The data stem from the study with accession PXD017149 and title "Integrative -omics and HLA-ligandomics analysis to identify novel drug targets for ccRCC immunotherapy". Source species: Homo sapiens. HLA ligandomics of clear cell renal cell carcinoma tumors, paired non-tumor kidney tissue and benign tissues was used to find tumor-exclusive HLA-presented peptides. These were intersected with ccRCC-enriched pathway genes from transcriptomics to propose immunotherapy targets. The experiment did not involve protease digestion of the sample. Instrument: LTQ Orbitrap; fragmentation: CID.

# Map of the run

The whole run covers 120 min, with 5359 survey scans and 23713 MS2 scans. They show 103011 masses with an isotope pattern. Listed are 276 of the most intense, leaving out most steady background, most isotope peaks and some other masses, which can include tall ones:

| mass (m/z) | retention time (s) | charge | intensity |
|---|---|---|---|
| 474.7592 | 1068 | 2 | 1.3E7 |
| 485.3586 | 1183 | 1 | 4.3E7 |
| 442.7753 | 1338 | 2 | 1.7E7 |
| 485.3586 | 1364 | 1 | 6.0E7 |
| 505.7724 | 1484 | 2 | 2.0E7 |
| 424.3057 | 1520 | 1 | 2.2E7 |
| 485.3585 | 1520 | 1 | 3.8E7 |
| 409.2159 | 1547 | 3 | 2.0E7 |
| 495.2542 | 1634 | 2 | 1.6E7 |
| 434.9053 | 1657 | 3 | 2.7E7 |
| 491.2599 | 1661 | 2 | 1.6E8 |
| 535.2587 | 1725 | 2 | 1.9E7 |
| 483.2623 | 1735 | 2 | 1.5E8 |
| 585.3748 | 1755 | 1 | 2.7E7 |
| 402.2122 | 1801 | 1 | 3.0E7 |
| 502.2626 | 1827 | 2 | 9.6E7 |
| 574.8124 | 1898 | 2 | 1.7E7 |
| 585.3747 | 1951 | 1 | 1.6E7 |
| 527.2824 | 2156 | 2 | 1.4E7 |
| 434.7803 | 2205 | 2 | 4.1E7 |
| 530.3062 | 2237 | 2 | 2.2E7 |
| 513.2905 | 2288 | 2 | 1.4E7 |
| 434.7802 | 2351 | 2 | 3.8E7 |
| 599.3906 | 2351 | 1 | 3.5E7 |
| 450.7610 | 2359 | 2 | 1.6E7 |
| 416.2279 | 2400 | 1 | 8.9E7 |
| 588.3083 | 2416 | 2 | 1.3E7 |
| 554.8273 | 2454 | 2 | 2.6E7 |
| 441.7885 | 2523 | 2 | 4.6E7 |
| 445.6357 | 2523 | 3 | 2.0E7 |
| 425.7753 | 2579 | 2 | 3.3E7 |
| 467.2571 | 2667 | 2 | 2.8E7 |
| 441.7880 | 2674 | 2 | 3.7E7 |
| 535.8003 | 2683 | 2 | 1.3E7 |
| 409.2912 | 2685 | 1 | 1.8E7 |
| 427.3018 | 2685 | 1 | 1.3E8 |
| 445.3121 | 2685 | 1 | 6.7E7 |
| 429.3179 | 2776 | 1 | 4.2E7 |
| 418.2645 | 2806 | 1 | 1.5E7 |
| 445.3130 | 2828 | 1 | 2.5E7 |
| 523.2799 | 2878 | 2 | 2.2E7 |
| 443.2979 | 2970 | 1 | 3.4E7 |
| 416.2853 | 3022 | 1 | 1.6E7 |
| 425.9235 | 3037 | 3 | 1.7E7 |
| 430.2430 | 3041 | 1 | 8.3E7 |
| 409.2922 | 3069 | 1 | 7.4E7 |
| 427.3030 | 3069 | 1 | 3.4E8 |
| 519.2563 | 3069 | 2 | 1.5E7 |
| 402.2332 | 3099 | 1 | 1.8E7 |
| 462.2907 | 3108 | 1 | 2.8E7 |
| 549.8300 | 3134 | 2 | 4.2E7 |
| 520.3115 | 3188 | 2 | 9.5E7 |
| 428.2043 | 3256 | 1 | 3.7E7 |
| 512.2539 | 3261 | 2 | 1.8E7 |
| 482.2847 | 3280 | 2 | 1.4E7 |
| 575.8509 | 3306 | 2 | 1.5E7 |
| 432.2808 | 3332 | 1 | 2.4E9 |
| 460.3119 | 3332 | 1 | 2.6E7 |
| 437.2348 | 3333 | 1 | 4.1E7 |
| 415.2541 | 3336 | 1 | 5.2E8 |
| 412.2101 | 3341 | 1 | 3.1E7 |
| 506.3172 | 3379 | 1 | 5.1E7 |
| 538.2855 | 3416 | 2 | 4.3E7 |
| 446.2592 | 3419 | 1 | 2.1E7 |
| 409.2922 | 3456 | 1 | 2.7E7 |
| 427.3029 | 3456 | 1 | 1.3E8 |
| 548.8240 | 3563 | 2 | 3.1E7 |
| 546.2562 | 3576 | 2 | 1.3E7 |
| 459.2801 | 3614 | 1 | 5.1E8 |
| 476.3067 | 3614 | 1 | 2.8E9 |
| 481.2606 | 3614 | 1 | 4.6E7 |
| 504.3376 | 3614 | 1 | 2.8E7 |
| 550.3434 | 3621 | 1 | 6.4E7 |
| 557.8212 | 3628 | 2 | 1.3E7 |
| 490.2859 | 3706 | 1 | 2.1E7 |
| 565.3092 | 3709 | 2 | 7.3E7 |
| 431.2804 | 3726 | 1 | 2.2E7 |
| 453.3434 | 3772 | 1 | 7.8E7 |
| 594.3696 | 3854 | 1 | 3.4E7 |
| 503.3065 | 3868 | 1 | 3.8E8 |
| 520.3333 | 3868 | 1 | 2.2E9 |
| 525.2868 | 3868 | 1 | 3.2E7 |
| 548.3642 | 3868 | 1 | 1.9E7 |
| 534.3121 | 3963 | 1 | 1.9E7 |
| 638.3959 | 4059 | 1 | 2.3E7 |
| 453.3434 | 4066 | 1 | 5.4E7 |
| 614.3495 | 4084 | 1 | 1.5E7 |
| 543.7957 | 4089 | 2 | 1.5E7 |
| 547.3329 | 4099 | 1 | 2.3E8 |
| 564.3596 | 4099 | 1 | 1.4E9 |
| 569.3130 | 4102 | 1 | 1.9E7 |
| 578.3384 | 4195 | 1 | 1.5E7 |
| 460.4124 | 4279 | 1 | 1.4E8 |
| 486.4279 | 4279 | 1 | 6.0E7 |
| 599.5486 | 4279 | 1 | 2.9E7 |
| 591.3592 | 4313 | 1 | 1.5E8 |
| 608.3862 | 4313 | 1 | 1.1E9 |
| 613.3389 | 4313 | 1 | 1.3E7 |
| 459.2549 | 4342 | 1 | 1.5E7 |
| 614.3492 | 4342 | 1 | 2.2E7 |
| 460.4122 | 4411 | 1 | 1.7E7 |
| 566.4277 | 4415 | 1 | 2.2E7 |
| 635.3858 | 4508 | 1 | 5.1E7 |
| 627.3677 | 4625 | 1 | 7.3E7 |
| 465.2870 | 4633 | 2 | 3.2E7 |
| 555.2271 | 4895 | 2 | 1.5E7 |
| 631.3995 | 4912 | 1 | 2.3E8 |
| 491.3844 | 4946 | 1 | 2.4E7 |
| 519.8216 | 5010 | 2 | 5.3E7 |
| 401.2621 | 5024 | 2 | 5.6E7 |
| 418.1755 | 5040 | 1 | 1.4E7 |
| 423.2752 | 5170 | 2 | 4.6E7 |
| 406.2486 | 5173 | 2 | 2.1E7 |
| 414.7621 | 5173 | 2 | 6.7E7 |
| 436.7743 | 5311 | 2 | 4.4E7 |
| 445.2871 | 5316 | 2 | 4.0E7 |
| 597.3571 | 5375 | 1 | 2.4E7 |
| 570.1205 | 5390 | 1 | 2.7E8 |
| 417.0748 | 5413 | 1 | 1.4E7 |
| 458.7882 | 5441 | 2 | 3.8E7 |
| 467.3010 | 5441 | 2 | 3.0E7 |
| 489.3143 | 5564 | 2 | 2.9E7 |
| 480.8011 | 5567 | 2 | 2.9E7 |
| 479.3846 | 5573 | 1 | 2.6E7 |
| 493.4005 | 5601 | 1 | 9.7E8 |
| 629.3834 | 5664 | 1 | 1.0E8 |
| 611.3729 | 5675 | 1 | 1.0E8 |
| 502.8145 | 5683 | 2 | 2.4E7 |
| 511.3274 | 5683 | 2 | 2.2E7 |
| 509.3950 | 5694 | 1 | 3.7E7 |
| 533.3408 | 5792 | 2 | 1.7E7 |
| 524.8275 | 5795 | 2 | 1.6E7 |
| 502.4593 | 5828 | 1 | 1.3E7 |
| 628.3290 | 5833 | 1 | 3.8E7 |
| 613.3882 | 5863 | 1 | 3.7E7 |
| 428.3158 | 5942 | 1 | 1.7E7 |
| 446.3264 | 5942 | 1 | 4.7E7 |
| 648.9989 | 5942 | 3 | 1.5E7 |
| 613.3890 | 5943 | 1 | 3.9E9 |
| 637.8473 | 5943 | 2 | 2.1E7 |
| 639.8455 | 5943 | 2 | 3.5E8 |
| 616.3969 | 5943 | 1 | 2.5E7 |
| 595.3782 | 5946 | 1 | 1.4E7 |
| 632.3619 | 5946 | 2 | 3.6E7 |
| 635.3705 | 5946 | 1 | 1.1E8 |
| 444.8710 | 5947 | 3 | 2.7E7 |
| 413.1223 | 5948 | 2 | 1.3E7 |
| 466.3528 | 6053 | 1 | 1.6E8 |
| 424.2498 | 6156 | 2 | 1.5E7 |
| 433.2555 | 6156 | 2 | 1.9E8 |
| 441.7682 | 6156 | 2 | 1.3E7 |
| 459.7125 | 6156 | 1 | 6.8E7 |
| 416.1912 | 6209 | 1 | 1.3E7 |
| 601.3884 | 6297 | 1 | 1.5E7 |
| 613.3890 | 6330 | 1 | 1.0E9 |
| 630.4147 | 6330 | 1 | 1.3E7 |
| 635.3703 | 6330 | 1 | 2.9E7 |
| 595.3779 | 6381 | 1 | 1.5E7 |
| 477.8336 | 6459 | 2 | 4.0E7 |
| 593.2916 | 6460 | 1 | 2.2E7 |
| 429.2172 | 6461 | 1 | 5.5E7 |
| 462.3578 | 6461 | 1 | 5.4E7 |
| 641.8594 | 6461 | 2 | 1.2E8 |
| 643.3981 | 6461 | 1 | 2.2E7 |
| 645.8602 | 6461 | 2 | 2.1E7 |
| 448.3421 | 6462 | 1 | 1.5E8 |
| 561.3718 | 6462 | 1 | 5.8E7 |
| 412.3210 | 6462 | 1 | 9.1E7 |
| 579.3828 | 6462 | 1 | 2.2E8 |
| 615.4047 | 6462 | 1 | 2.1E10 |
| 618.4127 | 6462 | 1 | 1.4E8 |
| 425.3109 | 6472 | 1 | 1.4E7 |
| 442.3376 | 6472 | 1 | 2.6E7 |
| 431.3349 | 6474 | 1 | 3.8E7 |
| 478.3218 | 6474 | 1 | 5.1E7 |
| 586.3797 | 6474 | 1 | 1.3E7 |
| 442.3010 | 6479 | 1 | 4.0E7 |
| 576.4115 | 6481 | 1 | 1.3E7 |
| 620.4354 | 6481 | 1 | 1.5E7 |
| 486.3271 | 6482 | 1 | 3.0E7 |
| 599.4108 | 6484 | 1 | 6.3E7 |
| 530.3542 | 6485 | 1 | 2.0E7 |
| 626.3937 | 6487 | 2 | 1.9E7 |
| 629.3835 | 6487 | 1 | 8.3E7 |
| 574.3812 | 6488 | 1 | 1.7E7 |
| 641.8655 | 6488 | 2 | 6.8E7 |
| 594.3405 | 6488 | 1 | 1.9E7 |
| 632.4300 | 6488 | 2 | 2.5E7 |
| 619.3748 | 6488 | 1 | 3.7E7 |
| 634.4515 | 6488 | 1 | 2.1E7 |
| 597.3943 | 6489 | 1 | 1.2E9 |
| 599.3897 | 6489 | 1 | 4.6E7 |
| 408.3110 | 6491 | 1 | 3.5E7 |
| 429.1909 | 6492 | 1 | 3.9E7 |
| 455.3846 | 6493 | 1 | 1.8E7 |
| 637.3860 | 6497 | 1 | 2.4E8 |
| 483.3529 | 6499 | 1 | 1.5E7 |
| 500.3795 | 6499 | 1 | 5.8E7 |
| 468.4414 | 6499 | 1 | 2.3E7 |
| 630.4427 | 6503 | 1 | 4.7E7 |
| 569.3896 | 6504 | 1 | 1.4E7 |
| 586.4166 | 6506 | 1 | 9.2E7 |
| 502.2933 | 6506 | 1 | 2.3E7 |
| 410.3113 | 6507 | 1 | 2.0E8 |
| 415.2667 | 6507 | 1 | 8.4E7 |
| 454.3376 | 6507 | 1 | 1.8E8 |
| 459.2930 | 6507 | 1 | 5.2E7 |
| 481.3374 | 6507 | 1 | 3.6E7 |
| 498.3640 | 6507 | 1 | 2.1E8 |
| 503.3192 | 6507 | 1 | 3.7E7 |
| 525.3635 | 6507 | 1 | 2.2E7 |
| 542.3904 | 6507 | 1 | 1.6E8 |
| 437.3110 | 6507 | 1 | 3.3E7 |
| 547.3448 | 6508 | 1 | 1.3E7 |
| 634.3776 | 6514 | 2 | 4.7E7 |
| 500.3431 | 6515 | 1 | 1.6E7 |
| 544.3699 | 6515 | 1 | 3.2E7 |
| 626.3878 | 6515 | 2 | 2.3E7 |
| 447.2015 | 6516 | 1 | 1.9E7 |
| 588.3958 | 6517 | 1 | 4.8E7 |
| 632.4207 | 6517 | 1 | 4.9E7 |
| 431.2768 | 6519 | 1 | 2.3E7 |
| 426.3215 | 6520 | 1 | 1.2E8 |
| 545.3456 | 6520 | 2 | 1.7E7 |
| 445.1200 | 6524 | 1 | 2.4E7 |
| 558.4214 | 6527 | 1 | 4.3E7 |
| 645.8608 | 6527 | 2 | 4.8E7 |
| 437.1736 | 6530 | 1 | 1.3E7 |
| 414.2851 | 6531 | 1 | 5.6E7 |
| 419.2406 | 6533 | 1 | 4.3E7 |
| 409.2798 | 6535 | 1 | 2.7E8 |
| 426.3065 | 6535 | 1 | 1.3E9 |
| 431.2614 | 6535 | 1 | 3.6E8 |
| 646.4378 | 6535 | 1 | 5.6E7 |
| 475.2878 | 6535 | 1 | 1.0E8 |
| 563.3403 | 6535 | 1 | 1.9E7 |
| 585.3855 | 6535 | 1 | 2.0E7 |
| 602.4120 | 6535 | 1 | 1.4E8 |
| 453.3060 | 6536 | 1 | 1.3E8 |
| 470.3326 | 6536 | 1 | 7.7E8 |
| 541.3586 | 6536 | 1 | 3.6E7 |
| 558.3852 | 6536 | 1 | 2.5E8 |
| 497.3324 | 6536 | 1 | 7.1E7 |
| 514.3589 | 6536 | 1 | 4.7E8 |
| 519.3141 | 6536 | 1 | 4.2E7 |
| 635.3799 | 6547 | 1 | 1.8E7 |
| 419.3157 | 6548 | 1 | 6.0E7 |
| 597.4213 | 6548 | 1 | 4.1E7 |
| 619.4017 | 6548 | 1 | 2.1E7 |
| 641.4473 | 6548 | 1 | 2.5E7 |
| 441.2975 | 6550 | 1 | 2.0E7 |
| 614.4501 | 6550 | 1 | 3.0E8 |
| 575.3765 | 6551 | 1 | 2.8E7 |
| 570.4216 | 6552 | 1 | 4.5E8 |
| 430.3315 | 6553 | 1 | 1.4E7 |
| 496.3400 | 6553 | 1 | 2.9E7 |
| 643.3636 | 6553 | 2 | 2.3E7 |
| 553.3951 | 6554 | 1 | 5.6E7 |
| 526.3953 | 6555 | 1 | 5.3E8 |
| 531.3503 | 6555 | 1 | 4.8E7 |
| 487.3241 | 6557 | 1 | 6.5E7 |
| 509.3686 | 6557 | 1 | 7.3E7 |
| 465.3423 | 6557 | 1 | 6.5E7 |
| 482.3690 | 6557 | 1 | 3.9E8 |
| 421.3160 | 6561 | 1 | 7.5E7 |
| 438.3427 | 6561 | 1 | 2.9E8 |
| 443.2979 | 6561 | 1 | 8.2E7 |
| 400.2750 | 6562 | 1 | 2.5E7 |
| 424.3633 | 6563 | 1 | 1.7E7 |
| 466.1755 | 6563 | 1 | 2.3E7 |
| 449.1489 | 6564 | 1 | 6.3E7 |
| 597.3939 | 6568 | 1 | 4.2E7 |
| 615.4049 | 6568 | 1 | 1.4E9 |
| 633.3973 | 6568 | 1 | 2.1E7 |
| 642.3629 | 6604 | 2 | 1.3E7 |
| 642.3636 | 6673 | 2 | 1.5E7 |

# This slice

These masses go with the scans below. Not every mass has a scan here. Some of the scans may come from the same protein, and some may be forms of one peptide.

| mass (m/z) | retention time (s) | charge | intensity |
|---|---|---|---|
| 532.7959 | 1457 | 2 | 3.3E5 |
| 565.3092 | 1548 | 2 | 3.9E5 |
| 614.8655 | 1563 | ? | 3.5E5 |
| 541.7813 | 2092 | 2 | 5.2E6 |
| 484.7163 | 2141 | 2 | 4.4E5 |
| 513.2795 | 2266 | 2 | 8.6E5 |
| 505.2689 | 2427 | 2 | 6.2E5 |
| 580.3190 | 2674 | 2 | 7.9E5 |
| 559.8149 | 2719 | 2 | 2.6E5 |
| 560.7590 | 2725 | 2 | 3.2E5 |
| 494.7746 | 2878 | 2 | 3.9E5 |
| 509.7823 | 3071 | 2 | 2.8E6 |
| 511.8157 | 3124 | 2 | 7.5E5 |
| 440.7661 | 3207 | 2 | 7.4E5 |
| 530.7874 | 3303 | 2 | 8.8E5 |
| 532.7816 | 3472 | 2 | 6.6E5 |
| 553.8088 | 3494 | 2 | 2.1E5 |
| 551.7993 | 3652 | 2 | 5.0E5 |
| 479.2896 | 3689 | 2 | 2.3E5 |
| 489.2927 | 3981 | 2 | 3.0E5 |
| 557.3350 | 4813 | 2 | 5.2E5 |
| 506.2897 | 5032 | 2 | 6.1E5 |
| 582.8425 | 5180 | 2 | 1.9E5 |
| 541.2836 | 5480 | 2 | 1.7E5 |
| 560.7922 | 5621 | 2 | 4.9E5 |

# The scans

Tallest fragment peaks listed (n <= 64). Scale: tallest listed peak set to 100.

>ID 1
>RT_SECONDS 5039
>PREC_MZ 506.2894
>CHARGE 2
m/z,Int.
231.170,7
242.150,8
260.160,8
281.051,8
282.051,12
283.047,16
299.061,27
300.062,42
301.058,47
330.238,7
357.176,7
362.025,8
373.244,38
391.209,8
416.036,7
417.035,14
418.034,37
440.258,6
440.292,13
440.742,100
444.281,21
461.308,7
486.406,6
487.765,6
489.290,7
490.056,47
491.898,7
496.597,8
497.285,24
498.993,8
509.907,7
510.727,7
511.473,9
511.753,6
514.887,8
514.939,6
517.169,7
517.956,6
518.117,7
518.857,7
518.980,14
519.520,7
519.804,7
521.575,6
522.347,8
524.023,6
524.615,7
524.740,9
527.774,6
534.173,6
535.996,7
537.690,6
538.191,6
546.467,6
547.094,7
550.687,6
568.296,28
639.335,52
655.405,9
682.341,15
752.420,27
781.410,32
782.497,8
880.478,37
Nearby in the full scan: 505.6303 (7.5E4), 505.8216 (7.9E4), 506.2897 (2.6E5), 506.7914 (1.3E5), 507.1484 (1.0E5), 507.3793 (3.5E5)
Interpreted peaks: y2 at 260.160, y3 at 373.244, y4 at 444.281, b5 at 568.296, b6 at 639.335, b7 at 752.420, b8 at 880.478, y2-H2O at 242.150, precursor-H2O^2 at 497.285
Top hit: VEPLEAIQL
P(correct): 0.95
Other contenders: none found
From: Pre-mRNA-processing-splicing factor 8 (PRPF8, Q6P2Q9)
Probable second peptide in the scan: NEIPVEVVL (2+, m/z 506.29): y2 at 231.170, y3 at 330.238, b3 at 357.176, y6 at 655.405, b6 at 682.341, b7 at 781.410

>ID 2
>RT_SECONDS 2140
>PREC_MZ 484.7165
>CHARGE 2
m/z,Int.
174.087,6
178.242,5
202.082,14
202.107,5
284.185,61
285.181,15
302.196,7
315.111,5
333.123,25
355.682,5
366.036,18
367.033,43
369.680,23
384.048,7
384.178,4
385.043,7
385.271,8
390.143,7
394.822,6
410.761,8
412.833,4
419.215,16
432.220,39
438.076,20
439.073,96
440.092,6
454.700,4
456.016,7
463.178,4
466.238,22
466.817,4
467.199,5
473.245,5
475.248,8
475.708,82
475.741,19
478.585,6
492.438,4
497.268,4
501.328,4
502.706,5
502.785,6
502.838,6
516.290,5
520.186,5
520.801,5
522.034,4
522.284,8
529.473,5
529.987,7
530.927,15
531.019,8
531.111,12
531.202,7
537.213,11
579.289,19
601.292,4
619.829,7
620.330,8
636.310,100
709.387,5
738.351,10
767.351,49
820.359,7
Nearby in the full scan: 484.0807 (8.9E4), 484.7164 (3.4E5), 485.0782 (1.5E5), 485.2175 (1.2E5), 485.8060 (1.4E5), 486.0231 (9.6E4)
Interpreted peaks: y4 at 432.220, y5 at 579.289, y6 at 636.310, y7 at 767.351, y7^2 at 384.178, b2 at 202.082, b3 at 333.123, b4 at 390.143, b5 at 537.213, b3-H2O at 315.111, b5-NH3 at 520.186, a2 at 174.087, precursor-H2O^2 at 475.708
Top hit: NSMGFGAER
P(correct): 0.99
Other contenders: none found
From: Cold shock domain-containing protein E1 (CSDE1, O75534)

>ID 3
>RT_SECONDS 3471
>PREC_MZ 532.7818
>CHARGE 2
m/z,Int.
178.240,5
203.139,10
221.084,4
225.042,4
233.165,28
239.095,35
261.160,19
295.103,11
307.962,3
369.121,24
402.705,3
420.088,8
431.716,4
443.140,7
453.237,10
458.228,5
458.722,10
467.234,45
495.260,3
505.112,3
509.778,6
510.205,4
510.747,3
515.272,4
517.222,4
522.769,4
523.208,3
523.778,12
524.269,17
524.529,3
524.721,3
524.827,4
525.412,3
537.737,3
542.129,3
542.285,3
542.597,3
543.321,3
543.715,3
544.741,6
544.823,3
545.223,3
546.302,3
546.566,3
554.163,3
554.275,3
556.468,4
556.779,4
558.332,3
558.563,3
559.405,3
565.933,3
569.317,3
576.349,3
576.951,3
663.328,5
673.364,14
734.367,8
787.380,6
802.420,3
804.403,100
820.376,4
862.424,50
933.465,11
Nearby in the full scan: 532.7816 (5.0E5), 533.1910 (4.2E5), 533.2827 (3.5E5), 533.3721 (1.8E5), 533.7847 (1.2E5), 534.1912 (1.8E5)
Interpreted peaks: y2 at 203.139, y5 at 558.332, y6 at 673.364, y7 at 804.403, y7^2 at 402.705, b2 at 261.160, b5 at 663.328, b6 at 734.367, b7 at 862.424, b7^2 at 431.716, b8 at 933.465, b8^2 at 467.234, y7-NH3 at 787.380, b8-H2O^2 at 458.228, b8-NH3^2 at 458.722, a2 at 233.165, precursor-H2O^2 at 523.778, precursor-NH3^2 at 524.269
Top hit: FIMDRAQAL
P(correct): 0.99
Other contenders: none found
From: Transportin-2 (TNPO2, O14787)

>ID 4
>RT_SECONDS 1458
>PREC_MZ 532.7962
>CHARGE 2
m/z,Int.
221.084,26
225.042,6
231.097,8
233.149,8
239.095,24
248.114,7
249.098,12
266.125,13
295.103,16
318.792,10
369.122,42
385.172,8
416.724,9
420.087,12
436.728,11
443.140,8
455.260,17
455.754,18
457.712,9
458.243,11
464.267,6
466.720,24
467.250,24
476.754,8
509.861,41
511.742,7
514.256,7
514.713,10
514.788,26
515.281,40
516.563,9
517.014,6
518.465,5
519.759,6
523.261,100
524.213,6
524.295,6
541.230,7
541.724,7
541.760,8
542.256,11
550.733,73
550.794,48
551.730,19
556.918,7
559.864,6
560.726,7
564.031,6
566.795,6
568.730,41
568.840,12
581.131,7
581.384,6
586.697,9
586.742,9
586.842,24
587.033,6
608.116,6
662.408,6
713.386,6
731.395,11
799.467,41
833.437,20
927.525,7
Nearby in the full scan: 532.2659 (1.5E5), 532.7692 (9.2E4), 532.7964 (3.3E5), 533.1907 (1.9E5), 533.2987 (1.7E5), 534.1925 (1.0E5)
Interpreted peaks: y2 at 233.149, y6 at 662.408, y7 at 799.467, y8 at 927.525, y8^2 at 464.267, b2 at 266.125, b6 at 731.395, b7^2 at 416.724, b8^2 at 467.250, y8-H2O^2 at 455.260, y8-NH3^2 at 455.754, b2-H2O at 248.114, b2-NH3 at 249.098, b3-H2O at 385.172, b4-NH3 at 514.256, b6-H2O at 713.386, b8-H2O^2 at 458.243
Top hit: HQHKSITTL
P(correct): 0.99
Other contenders: none found
From: E3 ubiquitin-protein ligase SIAH1 (SIAH1, Q8IUQ4)

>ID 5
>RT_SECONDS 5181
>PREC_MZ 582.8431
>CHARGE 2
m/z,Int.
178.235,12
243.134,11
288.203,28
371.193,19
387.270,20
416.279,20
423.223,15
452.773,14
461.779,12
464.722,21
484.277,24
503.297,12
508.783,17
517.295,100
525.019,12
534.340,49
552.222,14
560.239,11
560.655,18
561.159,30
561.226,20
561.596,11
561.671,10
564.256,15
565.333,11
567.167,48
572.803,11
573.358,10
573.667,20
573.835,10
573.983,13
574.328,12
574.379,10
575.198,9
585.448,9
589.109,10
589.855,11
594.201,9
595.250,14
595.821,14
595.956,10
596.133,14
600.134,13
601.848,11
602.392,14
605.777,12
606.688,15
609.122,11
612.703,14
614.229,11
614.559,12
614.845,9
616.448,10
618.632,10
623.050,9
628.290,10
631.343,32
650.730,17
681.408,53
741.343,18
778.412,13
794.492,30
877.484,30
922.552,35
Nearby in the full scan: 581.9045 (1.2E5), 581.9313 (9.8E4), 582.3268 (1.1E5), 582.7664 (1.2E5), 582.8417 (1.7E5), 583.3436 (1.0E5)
Interpreted peaks: y2 at 288.203, y3 at 387.270, y4 at 534.340, y5 at 681.408, y6 at 794.492, y7 at 922.552, y7^2 at 461.779, b2 at 243.134, b3 at 371.193, b4 at 484.277, b5 at 631.343, b6 at 778.412, b7 at 877.484, b8^2 at 517.295, b8-NH3^2 at 508.783, precursor-H2O^2 at 573.835, precursor-NH3^2 at 574.328
Top hit: IEQLFFVRL
P(correct): 0.99
Other contenders: none found
From: COUP transcription factor 2 (NR2F2, P24468) (or a close relative)

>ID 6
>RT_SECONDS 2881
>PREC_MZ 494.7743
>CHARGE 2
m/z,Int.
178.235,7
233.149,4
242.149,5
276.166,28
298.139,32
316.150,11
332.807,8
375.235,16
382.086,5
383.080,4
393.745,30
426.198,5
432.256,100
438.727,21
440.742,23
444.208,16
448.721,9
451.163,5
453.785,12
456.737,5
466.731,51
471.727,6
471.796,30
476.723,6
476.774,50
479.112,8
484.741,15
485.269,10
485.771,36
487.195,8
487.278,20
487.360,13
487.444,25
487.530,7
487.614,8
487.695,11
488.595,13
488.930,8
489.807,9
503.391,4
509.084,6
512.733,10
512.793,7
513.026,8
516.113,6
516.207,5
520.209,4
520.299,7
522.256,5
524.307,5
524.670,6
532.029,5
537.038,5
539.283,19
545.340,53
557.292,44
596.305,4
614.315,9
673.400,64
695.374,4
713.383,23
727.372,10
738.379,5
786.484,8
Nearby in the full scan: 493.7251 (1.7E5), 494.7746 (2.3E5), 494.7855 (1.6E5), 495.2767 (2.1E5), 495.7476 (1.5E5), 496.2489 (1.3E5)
Interpreted peaks: y2 at 276.166, y3 at 375.235, y4 at 432.256, y5 at 545.340, y6 at 673.400, y7 at 786.484, y7^2 at 393.745, b3 at 316.150, b4 at 444.208, b5 at 557.292, b6 at 614.315, b7 at 713.383, b3-H2O at 298.139, b4-H2O at 426.198, b5-H2O at 539.283, b6-H2O at 596.305, b7-H2O at 695.374, precursor-H2O^2 at 485.771, int IQ at 242.149
Top hit: DSIQLGVTR
P(correct): 0.99
Other contenders: none found
From: Calcitonin gene-related peptide type 1 receptor (CALCRL, Q16602)

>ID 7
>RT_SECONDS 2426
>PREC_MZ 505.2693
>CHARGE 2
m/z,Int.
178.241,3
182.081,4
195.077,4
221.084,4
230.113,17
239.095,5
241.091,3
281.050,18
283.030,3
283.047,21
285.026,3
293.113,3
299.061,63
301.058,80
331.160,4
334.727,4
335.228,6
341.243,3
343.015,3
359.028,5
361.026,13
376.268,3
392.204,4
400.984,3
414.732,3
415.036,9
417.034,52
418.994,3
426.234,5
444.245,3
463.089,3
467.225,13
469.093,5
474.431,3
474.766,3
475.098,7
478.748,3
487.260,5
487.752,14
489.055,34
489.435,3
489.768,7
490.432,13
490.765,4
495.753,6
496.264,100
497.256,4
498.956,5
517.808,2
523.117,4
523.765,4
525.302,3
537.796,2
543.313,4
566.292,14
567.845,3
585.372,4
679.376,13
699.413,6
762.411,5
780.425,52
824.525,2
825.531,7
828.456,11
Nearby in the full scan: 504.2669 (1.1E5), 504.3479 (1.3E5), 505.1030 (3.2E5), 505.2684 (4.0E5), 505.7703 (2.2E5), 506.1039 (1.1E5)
Interpreted peaks: y1 at 182.081, y3 at 467.225, y4 at 566.292, y5 at 679.376, y6 at 780.425, b2 at 230.113, b3 at 331.160, b4 at 444.245, b5 at 543.313, b6 at 699.413, b7 at 828.456, b7^2 at 414.732, y2-H2O at 293.113, y6-H2O at 762.411, b4-H2O at 426.234, b5-H2O at 525.302, precursor-H2O^2 at 496.264
Top hit: TQTLVREY
P(correct): 0.99
Other contenders: none found
From: Elongation factor 1-gamma (EEF1G, P26641)

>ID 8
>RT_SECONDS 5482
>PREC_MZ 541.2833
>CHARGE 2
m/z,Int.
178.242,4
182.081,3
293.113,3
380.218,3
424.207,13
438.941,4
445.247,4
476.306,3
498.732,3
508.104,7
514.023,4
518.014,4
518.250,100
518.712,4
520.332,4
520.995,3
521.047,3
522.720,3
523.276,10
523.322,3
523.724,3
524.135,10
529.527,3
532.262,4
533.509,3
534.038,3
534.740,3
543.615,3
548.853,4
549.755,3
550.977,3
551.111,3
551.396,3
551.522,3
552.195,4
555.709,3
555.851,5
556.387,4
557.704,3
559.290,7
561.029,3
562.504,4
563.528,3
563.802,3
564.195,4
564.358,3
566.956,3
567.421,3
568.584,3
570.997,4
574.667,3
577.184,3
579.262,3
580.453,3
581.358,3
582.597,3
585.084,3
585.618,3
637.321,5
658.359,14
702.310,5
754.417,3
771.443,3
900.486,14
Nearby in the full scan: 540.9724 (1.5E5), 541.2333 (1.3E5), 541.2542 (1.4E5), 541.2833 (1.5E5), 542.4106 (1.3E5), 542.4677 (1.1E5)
Interpreted peaks: y1 at 182.081, y3 at 424.207, y4 at 523.276, y5 at 637.321, b4 at 445.247, b5 at 559.290, b6 at 658.359, b7 at 771.443, b8 at 900.486, y2-H2O at 293.113, b7-NH3 at 754.417
Top hit: SMILNVLEY
P(correct): 0.99
Other contenders: none found
From: Proteasome inhibitor PI31 subunit (PSMF1, Q92530)

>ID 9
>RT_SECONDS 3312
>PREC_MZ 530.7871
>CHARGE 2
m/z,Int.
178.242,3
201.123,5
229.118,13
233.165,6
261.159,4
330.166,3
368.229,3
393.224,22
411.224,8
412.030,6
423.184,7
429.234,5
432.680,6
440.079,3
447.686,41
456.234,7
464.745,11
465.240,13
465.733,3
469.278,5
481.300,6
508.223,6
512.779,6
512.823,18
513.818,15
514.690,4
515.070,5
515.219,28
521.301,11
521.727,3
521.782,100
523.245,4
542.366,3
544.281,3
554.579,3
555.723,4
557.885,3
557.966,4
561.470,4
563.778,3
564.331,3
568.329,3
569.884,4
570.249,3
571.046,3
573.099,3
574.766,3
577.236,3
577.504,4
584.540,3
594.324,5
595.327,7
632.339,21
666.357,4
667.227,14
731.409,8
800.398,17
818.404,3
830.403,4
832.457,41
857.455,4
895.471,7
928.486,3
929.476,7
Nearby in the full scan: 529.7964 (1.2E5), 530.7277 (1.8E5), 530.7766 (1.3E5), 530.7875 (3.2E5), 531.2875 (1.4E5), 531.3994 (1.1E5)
Interpreted peaks: y3 at 368.229, y4 at 469.278, y5 at 632.339, y6 at 731.409, y7 at 832.457, b2 at 229.118, b3 at 330.166, b4 at 429.234, b7 at 830.403, b8 at 929.476, b8^2 at 465.240, b4-H2O at 411.224, b8-H2O^2 at 456.234, a2 at 201.123, precursor-H2O^2 at 521.782
Top hit: VETVYTHVL
P(correct): 0.99
Other contenders: none found
From: Dolichyl-diphosphooligosaccharide--protein glycosyltransferase subunit 1 (RPN1, P04843)

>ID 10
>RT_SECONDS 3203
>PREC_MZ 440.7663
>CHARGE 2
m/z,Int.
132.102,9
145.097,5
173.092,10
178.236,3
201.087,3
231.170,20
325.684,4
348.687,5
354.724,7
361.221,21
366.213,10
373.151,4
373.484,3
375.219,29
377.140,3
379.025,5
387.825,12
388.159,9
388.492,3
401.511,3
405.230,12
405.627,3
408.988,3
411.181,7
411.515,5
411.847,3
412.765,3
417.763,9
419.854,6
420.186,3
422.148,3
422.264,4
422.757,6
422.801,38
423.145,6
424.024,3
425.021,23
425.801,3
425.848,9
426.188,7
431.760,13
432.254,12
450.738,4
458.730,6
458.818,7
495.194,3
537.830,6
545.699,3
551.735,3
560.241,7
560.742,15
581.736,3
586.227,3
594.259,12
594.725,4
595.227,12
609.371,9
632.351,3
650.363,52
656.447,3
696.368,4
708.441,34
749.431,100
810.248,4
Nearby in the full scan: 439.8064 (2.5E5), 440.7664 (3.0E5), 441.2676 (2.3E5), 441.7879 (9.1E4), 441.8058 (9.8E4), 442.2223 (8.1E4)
Interpreted peaks: y1 at 132.102, y2 at 231.170, y6 at 609.371, y7 at 708.441, y7^2 at 354.724, b2 at 173.092, b7 at 650.363, b7^2 at 325.684, b8 at 749.431, b8^2 at 375.219, b7-H2O at 632.351, b8-H2O^2 at 366.213, a2 at 145.097, precursor-H2O^2 at 431.760, precursor-NH3^2 at 432.254
Top hit: TAVGHALVL
P(correct): 0.98
Other contenders: none found
From: Collagen alpha-3(VI) chain (COL6A3, P12111)

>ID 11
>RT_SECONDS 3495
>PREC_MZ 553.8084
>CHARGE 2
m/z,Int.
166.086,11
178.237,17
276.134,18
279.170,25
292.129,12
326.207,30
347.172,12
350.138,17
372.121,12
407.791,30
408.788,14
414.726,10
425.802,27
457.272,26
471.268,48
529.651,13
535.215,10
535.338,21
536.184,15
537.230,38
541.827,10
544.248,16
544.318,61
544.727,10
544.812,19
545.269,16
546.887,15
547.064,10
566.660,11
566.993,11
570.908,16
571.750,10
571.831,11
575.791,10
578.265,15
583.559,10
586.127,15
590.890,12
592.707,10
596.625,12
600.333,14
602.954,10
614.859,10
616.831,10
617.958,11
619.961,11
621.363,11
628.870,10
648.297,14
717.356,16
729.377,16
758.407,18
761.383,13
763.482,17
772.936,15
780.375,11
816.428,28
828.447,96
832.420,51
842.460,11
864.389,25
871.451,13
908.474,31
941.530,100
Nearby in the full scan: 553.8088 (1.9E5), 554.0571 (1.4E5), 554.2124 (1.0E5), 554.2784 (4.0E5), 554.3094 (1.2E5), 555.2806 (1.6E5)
Interpreted peaks: y1 at 166.086, y2 at 279.170, y7 at 780.375, y8 at 908.474, b6 at 600.333, b7 at 729.377, b8 at 828.447, b8^2 at 414.726, b9 at 941.530, b9^2 at 471.268
Top hit: VVKSADEVLF
P(correct): 0.99
Other contenders: none found
From: Sorting nexin-5 (SNX5, Q9Y5X3)

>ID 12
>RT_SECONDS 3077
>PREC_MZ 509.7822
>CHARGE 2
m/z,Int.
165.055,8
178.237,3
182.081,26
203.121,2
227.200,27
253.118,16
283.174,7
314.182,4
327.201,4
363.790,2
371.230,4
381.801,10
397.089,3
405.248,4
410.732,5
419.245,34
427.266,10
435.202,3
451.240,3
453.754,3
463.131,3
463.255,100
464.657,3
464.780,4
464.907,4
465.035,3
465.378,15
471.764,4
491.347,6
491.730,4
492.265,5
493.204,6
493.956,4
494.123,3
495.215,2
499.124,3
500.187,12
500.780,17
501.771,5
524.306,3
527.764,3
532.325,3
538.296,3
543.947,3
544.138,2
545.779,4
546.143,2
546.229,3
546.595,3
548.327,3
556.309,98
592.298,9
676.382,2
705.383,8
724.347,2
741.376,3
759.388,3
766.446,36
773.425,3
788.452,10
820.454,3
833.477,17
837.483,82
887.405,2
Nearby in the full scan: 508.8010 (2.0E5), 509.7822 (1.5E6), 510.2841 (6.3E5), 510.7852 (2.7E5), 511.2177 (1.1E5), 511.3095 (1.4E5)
Interpreted peaks: y1 at 182.081, y2 at 253.118, y4 at 463.255, y5 at 592.298, y6 at 705.383, y7 at 833.477, b3 at 314.182, b4 at 427.266, b5 at 556.309, b7 at 766.446, b8 at 837.483, b8^2 at 419.245, b5-H2O at 538.296, b8-NH3 at 820.454, b8-NH3^2 at 410.732, precursor-H2O^2 at 500.780, int KLE at 371.230
Top hit: GQKLEPLAY
P(correct): 0.99
Other contenders: none found
From: Class E basic helix-loop-helix protein 41 (BHLHE41, Q9C0J9)

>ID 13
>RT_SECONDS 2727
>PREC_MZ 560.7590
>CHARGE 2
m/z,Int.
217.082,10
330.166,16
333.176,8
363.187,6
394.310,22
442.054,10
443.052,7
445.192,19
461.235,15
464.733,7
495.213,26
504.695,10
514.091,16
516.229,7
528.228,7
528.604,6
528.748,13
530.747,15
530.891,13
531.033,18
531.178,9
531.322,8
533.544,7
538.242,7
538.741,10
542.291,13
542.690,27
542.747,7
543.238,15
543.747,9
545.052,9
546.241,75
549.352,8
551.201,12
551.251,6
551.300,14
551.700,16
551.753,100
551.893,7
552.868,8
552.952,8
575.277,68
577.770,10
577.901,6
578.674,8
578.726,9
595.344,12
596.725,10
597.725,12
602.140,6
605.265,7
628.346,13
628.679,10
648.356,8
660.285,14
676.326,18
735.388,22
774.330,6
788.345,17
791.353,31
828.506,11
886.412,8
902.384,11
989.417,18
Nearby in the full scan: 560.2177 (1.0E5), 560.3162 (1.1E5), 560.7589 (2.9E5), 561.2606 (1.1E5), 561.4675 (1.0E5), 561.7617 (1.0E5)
Interpreted peaks: y3 at 333.176, y4 at 461.235, y5 at 575.277, y6 at 676.326, y7 at 791.353, b2 at 217.082, b3 at 330.166, b4 at 445.192, b5 at 546.241, b6 at 660.285, b7 at 788.345, b8 at 902.384, b9 at 989.417, y7-NH3 at 774.330, b5-H2O at 528.228, precursor-H2O^2 at 551.753
Top hit: SEIDTNQNSL
P(correct): 0.99
Other contenders: none found
From: Disabled homolog 2 (DAB2, P98082)

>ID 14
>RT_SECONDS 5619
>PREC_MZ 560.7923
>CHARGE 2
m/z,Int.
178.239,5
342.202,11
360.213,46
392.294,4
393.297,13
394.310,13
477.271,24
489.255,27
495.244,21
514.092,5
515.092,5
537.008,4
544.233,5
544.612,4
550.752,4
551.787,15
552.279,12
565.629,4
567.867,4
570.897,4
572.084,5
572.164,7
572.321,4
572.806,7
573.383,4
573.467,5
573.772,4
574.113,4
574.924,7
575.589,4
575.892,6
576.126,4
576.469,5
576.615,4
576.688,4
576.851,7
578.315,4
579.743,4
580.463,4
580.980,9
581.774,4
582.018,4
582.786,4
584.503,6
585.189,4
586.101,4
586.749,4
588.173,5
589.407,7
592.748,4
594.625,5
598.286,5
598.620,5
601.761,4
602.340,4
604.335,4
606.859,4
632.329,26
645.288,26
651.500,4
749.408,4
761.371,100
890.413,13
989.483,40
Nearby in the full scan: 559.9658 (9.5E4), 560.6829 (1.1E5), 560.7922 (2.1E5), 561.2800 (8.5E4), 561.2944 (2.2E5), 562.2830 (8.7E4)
Interpreted peaks: y3 at 360.213, y4 at 489.255, y5 at 602.340, y6 at 749.408, b5 at 632.329, b6 at 761.371, b7 at 890.413, b8 at 989.483, y3-H2O at 342.202, a5 at 604.335, precursor-H2O^2 at 551.787, precursor-NH3^2 at 552.279
Top hit: IEEFLEEVL
P(correct): 0.99
Other contenders: none found
From: Chloride intracellular channel protein 4 (CLIC4, Q9Y696)

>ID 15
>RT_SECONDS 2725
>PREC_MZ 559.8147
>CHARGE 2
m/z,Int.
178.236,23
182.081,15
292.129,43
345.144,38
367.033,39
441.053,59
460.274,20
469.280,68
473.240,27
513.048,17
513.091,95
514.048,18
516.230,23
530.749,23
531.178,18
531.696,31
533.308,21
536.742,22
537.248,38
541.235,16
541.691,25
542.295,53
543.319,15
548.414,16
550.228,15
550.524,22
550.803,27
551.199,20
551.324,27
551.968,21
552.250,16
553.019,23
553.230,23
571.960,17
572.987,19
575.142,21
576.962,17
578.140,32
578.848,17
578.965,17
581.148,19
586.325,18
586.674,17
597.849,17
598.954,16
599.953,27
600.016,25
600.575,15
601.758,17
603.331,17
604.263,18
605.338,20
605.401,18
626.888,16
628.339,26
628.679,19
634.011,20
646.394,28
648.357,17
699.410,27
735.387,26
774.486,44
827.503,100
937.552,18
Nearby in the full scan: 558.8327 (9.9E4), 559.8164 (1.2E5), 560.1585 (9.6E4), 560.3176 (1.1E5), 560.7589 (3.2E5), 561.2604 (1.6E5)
Interpreted peaks: y1 at 182.081, y2 at 345.144, y3 at 473.240, y4 at 586.325, y5 at 699.410, y6 at 827.503, b2 at 292.129, b4 at 533.308, b5 at 646.394, b6 at 774.486, b7 at 937.552, b7^2 at 469.280, b7-H2O^2 at 460.274
Top hit: YQKLLKYY
P(correct): 0.99
Other contenders: none found
From: Pre-mRNA-processing-splicing factor 8 (PRPF8, Q6P2Q9)

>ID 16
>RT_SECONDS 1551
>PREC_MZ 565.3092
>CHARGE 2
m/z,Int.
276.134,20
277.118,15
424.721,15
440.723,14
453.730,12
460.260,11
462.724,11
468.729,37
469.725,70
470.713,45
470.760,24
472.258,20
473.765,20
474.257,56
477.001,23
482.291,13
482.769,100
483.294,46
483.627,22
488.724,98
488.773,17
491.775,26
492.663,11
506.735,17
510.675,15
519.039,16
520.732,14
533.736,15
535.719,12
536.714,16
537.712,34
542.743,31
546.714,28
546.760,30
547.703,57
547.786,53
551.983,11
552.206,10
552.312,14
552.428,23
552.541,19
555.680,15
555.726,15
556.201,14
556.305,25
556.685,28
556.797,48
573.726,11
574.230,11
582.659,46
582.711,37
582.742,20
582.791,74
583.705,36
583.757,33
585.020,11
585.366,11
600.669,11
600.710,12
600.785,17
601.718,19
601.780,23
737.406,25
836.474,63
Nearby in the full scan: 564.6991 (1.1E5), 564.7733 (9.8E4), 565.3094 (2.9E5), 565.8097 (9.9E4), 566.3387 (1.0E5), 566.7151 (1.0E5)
Interpreted peaks: y7^2 at 472.258, b6 at 737.406, b7 at 836.474, b8^2 at 482.769, y2-H2O at 276.134, y2-NH3 at 277.118, b8-H2O^2 at 473.765, b8-NH3^2 at 474.257, precursor-H2O^2 at 556.305, precursor-NH3^2 at 556.797
Top hit: SVKRHEVQF
P(correct): 0.99
Other contenders: none found
From: Tectonic-3 (TCTN3, Q6NUS6)

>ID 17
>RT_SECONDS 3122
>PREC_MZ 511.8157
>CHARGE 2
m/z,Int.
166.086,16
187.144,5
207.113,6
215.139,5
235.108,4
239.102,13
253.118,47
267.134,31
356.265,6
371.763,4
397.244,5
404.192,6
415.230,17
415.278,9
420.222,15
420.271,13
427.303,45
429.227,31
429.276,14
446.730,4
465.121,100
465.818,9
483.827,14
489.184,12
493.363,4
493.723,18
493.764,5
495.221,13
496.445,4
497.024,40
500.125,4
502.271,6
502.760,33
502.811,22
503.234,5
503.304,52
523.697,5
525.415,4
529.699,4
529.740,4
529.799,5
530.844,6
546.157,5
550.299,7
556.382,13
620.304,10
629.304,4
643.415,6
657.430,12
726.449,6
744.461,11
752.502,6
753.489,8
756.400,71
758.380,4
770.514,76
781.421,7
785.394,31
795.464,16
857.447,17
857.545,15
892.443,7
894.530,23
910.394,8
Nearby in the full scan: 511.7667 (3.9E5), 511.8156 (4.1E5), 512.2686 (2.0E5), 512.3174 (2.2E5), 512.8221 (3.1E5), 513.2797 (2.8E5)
Interpreted peaks: y1 at 166.086, y2 at 253.118, y7 at 795.464, y8 at 894.530, b3 at 356.265, b5 at 556.382, b6 at 657.430, b7 at 770.514, b8 at 857.545, b8^2 at 429.276, y2-H2O at 235.108, b7-H2O at 752.502, b7-NH3 at 753.489, b8-H2O^2 at 420.271, precursor-H2O^2 at 502.811, precursor-NH3^2 at 503.304
Top hit: KVKSLTISF
P(correct): 0.99
Other contenders: none found
From: Arrestin domain-containing protein 3 (ARRDC3, Q96B67)

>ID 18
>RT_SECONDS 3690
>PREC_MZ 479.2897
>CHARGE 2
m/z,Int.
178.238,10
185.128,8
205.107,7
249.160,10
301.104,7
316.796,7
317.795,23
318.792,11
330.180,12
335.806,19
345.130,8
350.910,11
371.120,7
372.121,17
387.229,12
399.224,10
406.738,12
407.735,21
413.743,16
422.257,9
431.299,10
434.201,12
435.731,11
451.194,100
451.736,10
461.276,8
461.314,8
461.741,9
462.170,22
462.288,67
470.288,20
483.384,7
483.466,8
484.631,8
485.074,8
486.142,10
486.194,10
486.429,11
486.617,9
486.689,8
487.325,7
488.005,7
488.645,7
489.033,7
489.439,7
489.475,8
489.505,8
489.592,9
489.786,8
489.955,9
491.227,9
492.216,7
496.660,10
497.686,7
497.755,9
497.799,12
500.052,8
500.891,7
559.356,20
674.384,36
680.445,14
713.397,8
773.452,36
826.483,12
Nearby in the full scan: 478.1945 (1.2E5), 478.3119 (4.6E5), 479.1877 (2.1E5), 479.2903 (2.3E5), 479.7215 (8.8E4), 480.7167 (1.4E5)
Interpreted peaks: y5 at 559.356, y6 at 674.384, y7 at 773.452, y7^2 at 387.229, b2 at 185.128, b4 at 399.224, y8-H2O at 826.483, y8-H2O^2 at 413.743, precursor-H2O^2 at 470.288
Top hit: LAVDRLSLA
P(correct): 0.55
Other contenders: none found
From: Phospholipid-transporting ATPase ABCA3 (ABCA3, Q99758), if the peptide is right

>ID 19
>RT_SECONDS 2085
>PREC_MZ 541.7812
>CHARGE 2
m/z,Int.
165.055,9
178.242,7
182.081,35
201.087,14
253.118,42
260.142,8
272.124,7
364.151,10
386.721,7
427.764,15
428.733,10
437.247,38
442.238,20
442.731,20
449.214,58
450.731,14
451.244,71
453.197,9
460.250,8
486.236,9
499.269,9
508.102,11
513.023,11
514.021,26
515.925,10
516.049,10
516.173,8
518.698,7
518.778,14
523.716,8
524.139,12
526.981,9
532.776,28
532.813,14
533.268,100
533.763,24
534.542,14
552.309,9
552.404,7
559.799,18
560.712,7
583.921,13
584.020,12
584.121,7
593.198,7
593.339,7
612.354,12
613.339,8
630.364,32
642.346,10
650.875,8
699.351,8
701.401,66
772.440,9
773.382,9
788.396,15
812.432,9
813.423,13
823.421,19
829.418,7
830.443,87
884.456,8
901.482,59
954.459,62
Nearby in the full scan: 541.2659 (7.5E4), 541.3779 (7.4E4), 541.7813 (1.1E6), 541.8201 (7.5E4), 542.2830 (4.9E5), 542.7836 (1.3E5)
Interpreted peaks: y1 at 182.081, y2 at 253.118, y4 at 453.197, y7 at 823.421, y8 at 954.459, b2 at 260.142, b5 at 630.364, b6 at 701.401, b7 at 830.443, b8 at 901.482, b8^2 at 451.244, y3-H2O at 364.151, b4-H2O at 499.269, b5-H2O at 612.354, b5-NH3 at 613.339, b7-H2O at 812.432, b7-NH3 at 813.423, b8-NH3 at 884.456, b8-H2O^2 at 442.238, b8-NH3^2 at 442.731, precursor-H2O^2 at 532.776, precursor-NH3^2 at 533.268, int AE at 201.087, int AEA at 272.124
Top hit: KMKEIAEAY
P(correct): 0.99
Other contenders: none found
From: Heat shock cognate 71 kDa protein (HSPA8, P11142) (or a close relative)

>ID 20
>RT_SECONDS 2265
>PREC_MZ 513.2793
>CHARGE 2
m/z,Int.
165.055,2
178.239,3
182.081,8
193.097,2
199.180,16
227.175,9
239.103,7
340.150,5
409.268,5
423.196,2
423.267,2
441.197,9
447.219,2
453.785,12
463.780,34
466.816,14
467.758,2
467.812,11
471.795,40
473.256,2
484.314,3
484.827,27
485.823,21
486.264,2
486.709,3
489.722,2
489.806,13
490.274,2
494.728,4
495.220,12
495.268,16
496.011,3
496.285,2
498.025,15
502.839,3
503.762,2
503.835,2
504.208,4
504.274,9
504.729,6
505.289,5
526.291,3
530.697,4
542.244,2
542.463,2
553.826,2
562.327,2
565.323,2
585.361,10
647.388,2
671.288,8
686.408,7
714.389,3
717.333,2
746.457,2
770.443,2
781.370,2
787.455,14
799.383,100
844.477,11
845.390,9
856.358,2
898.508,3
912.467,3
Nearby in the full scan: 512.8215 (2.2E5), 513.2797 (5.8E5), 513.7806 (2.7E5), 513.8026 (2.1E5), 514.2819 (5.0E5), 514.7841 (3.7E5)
Interpreted peaks: y1 at 182.081, y2 at 239.103, y3 at 340.150, y4 at 441.197, y5 at 542.244, y6 at 671.288, y7 at 799.383, y8 at 912.467, b2 at 227.175, b4 at 484.314, b5 at 585.361, b6 at 686.408, b7 at 787.455, b8 at 844.477, y7-H2O at 781.370, a2 at 199.180, precursor-H2O^2 at 504.274
Top hit: LIKETTTGY
P(correct): 0.99
Other contenders: none found
From: Lamina-associated polypeptide 2, isoform alpha (TMPO, P42166)

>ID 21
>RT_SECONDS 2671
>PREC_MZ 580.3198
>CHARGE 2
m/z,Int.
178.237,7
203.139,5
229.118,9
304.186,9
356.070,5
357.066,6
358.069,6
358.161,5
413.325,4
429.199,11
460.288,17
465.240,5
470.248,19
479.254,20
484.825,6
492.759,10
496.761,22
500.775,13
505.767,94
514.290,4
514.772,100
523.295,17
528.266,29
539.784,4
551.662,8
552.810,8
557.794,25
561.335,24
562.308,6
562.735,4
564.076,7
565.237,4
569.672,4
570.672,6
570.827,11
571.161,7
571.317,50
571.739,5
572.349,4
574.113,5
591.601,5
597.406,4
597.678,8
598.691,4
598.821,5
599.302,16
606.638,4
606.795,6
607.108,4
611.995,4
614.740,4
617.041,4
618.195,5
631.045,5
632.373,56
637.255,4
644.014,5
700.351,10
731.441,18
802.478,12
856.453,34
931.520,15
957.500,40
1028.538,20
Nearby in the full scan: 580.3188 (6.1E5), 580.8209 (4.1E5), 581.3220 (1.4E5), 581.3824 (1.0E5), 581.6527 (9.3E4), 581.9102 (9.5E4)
Interpreted peaks: y2 at 203.139, y3 at 304.186, y4 at 460.288, y5 at 561.335, y6 at 632.373, y7 at 731.441, y8 at 802.478, y9 at 931.520, b2 at 229.118, b3 at 358.161, b4 at 429.199, b5 at 528.266, b6 at 599.302, b7 at 700.351, b8 at 856.453, b9 at 957.500, b9^2 at 479.254, b10 at 1028.538, b10^2 at 514.772, b9-H2O^2 at 470.248, b10-H2O^2 at 505.767, precursor-H2O^2 at 571.317
Top hit: VEEAVATRTAL
P(correct): 0.99
Other contenders: none found
From: Apoptotic chromatin condensation inducer in the nucleus (ACIN1, Q9UKV3)

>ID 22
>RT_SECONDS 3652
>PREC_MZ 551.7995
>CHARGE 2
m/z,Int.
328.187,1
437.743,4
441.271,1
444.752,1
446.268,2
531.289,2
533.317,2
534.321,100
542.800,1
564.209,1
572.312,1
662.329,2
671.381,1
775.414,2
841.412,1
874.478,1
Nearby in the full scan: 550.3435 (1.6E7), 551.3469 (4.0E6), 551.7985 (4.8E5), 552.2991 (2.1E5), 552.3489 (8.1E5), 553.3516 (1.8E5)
Interpreted peaks: y4 at 531.289, y5 at 662.329, y6 at 775.414, y7^2 at 444.752, b3 at 328.187, b4 at 441.271, b5 at 572.312, b6 at 671.381, precursor-H2O^2 at 542.800
Top hit: DVILMVQER
P(correct): 0.90
Other contenders: none found
From: Kelch-like protein 7 (KLHL7, Q8IXQ5)

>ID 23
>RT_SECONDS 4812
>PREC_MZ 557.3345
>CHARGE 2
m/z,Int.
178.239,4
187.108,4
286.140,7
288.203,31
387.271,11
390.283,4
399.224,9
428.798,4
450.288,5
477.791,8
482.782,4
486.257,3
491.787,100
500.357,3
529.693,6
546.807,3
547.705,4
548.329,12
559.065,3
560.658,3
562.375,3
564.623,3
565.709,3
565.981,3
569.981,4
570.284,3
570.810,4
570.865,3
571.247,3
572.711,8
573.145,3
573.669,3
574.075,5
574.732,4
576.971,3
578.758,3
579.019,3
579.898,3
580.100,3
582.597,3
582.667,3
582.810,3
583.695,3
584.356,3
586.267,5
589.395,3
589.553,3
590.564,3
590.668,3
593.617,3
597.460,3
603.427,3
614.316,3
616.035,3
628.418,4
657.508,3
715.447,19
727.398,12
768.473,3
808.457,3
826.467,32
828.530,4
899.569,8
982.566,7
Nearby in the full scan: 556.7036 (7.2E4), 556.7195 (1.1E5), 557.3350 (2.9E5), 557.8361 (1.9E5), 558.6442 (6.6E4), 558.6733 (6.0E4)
Interpreted peaks: y2 at 288.203, y3 at 387.271, y4 at 500.357, y5 at 628.418, y6 at 715.447, y7 at 828.530, y8 at 899.569, y8^2 at 450.288, b3 at 286.140, b4 at 399.224, b5 at 486.257, b6 at 614.316, b7 at 727.398, b8 at 826.467, b9 at 982.566, b9^2 at 491.787, b8-H2O at 808.457, b9-H2O^2 at 482.782, a2 at 187.108, precursor-H2O^2 at 548.329
Top hit: DVALSQIVRL
P(correct): 0.99
Other contenders: none found
From: Activating signal cointegrator 1 complex subunit 3 (ASCC3, Q8N3C0)

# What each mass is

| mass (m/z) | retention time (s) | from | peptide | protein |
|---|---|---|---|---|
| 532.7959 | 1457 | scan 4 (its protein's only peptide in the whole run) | HQHKSITTL | SIAH1 (rests on one peptide) |
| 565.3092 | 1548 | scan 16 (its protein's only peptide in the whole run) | SVKRHEVQF | TCTN3 (rests on one peptide) |
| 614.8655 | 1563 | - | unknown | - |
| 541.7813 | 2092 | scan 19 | KMKEIAEAY | HSPA8 (or a close relative) |
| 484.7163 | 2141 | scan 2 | NSMGFGAER | CSDE1 |
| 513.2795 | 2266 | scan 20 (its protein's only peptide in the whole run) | LIKETTTGY | TMPO (rests on one peptide) |
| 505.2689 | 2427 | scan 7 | TQTLVREY | EEF1G |
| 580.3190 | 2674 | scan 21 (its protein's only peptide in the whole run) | VEEAVATRTAL | ACIN1 (rests on one peptide) |
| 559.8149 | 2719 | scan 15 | YQKLLKYY | PRPF8 |
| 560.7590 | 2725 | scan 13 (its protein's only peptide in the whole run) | SEIDTNQNSL | DAB2 (rests on one peptide) |
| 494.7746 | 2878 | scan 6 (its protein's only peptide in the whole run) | DSIQLGVTR | CALCRL (rests on one peptide) |
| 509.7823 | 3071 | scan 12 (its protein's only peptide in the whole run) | GQKLEPLAY | BHLHE41 (rests on one peptide) |
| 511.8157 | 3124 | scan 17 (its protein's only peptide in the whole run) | KVKSLTISF | ARRDC3 (rests on one peptide) |
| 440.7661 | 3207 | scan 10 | TAVGHALVL | COL6A3 |
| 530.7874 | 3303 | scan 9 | VETVYTHVL | RPN1 |
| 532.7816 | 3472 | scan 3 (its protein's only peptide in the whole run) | FIMDRAQAL | TNPO2 (rests on one peptide) |
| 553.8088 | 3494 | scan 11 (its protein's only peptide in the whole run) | VVKSADEVLF | SNX5 (rests on one peptide) |
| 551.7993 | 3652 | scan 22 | DVILMVQER | KLHL7 |
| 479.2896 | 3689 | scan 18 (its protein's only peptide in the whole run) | LAVDRLSLA (uncertain) | ABCA3, if the peptide is right (rests on one peptide) |
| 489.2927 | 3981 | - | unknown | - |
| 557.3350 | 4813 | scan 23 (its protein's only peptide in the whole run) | DVALSQIVRL | ASCC3 (rests on one peptide) |
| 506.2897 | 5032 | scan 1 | VEPLEAIQL | PRPF8 |
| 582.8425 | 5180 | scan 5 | IEQLFFVRL | NR2F2 (or a close relative) |
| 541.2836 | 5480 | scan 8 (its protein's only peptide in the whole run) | SMILNVLEY | PSMF1 (rests on one peptide) |
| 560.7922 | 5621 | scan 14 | IEEFLEEVL | CLIC4 |

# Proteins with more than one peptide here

- Scans 1 and 15: 2 peptides of Pre-mRNA-processing-splicing factor 8 (PRPF8, Q6P2Q9). These scans cover residues 185-193 and 447-454 of its 2335 residues.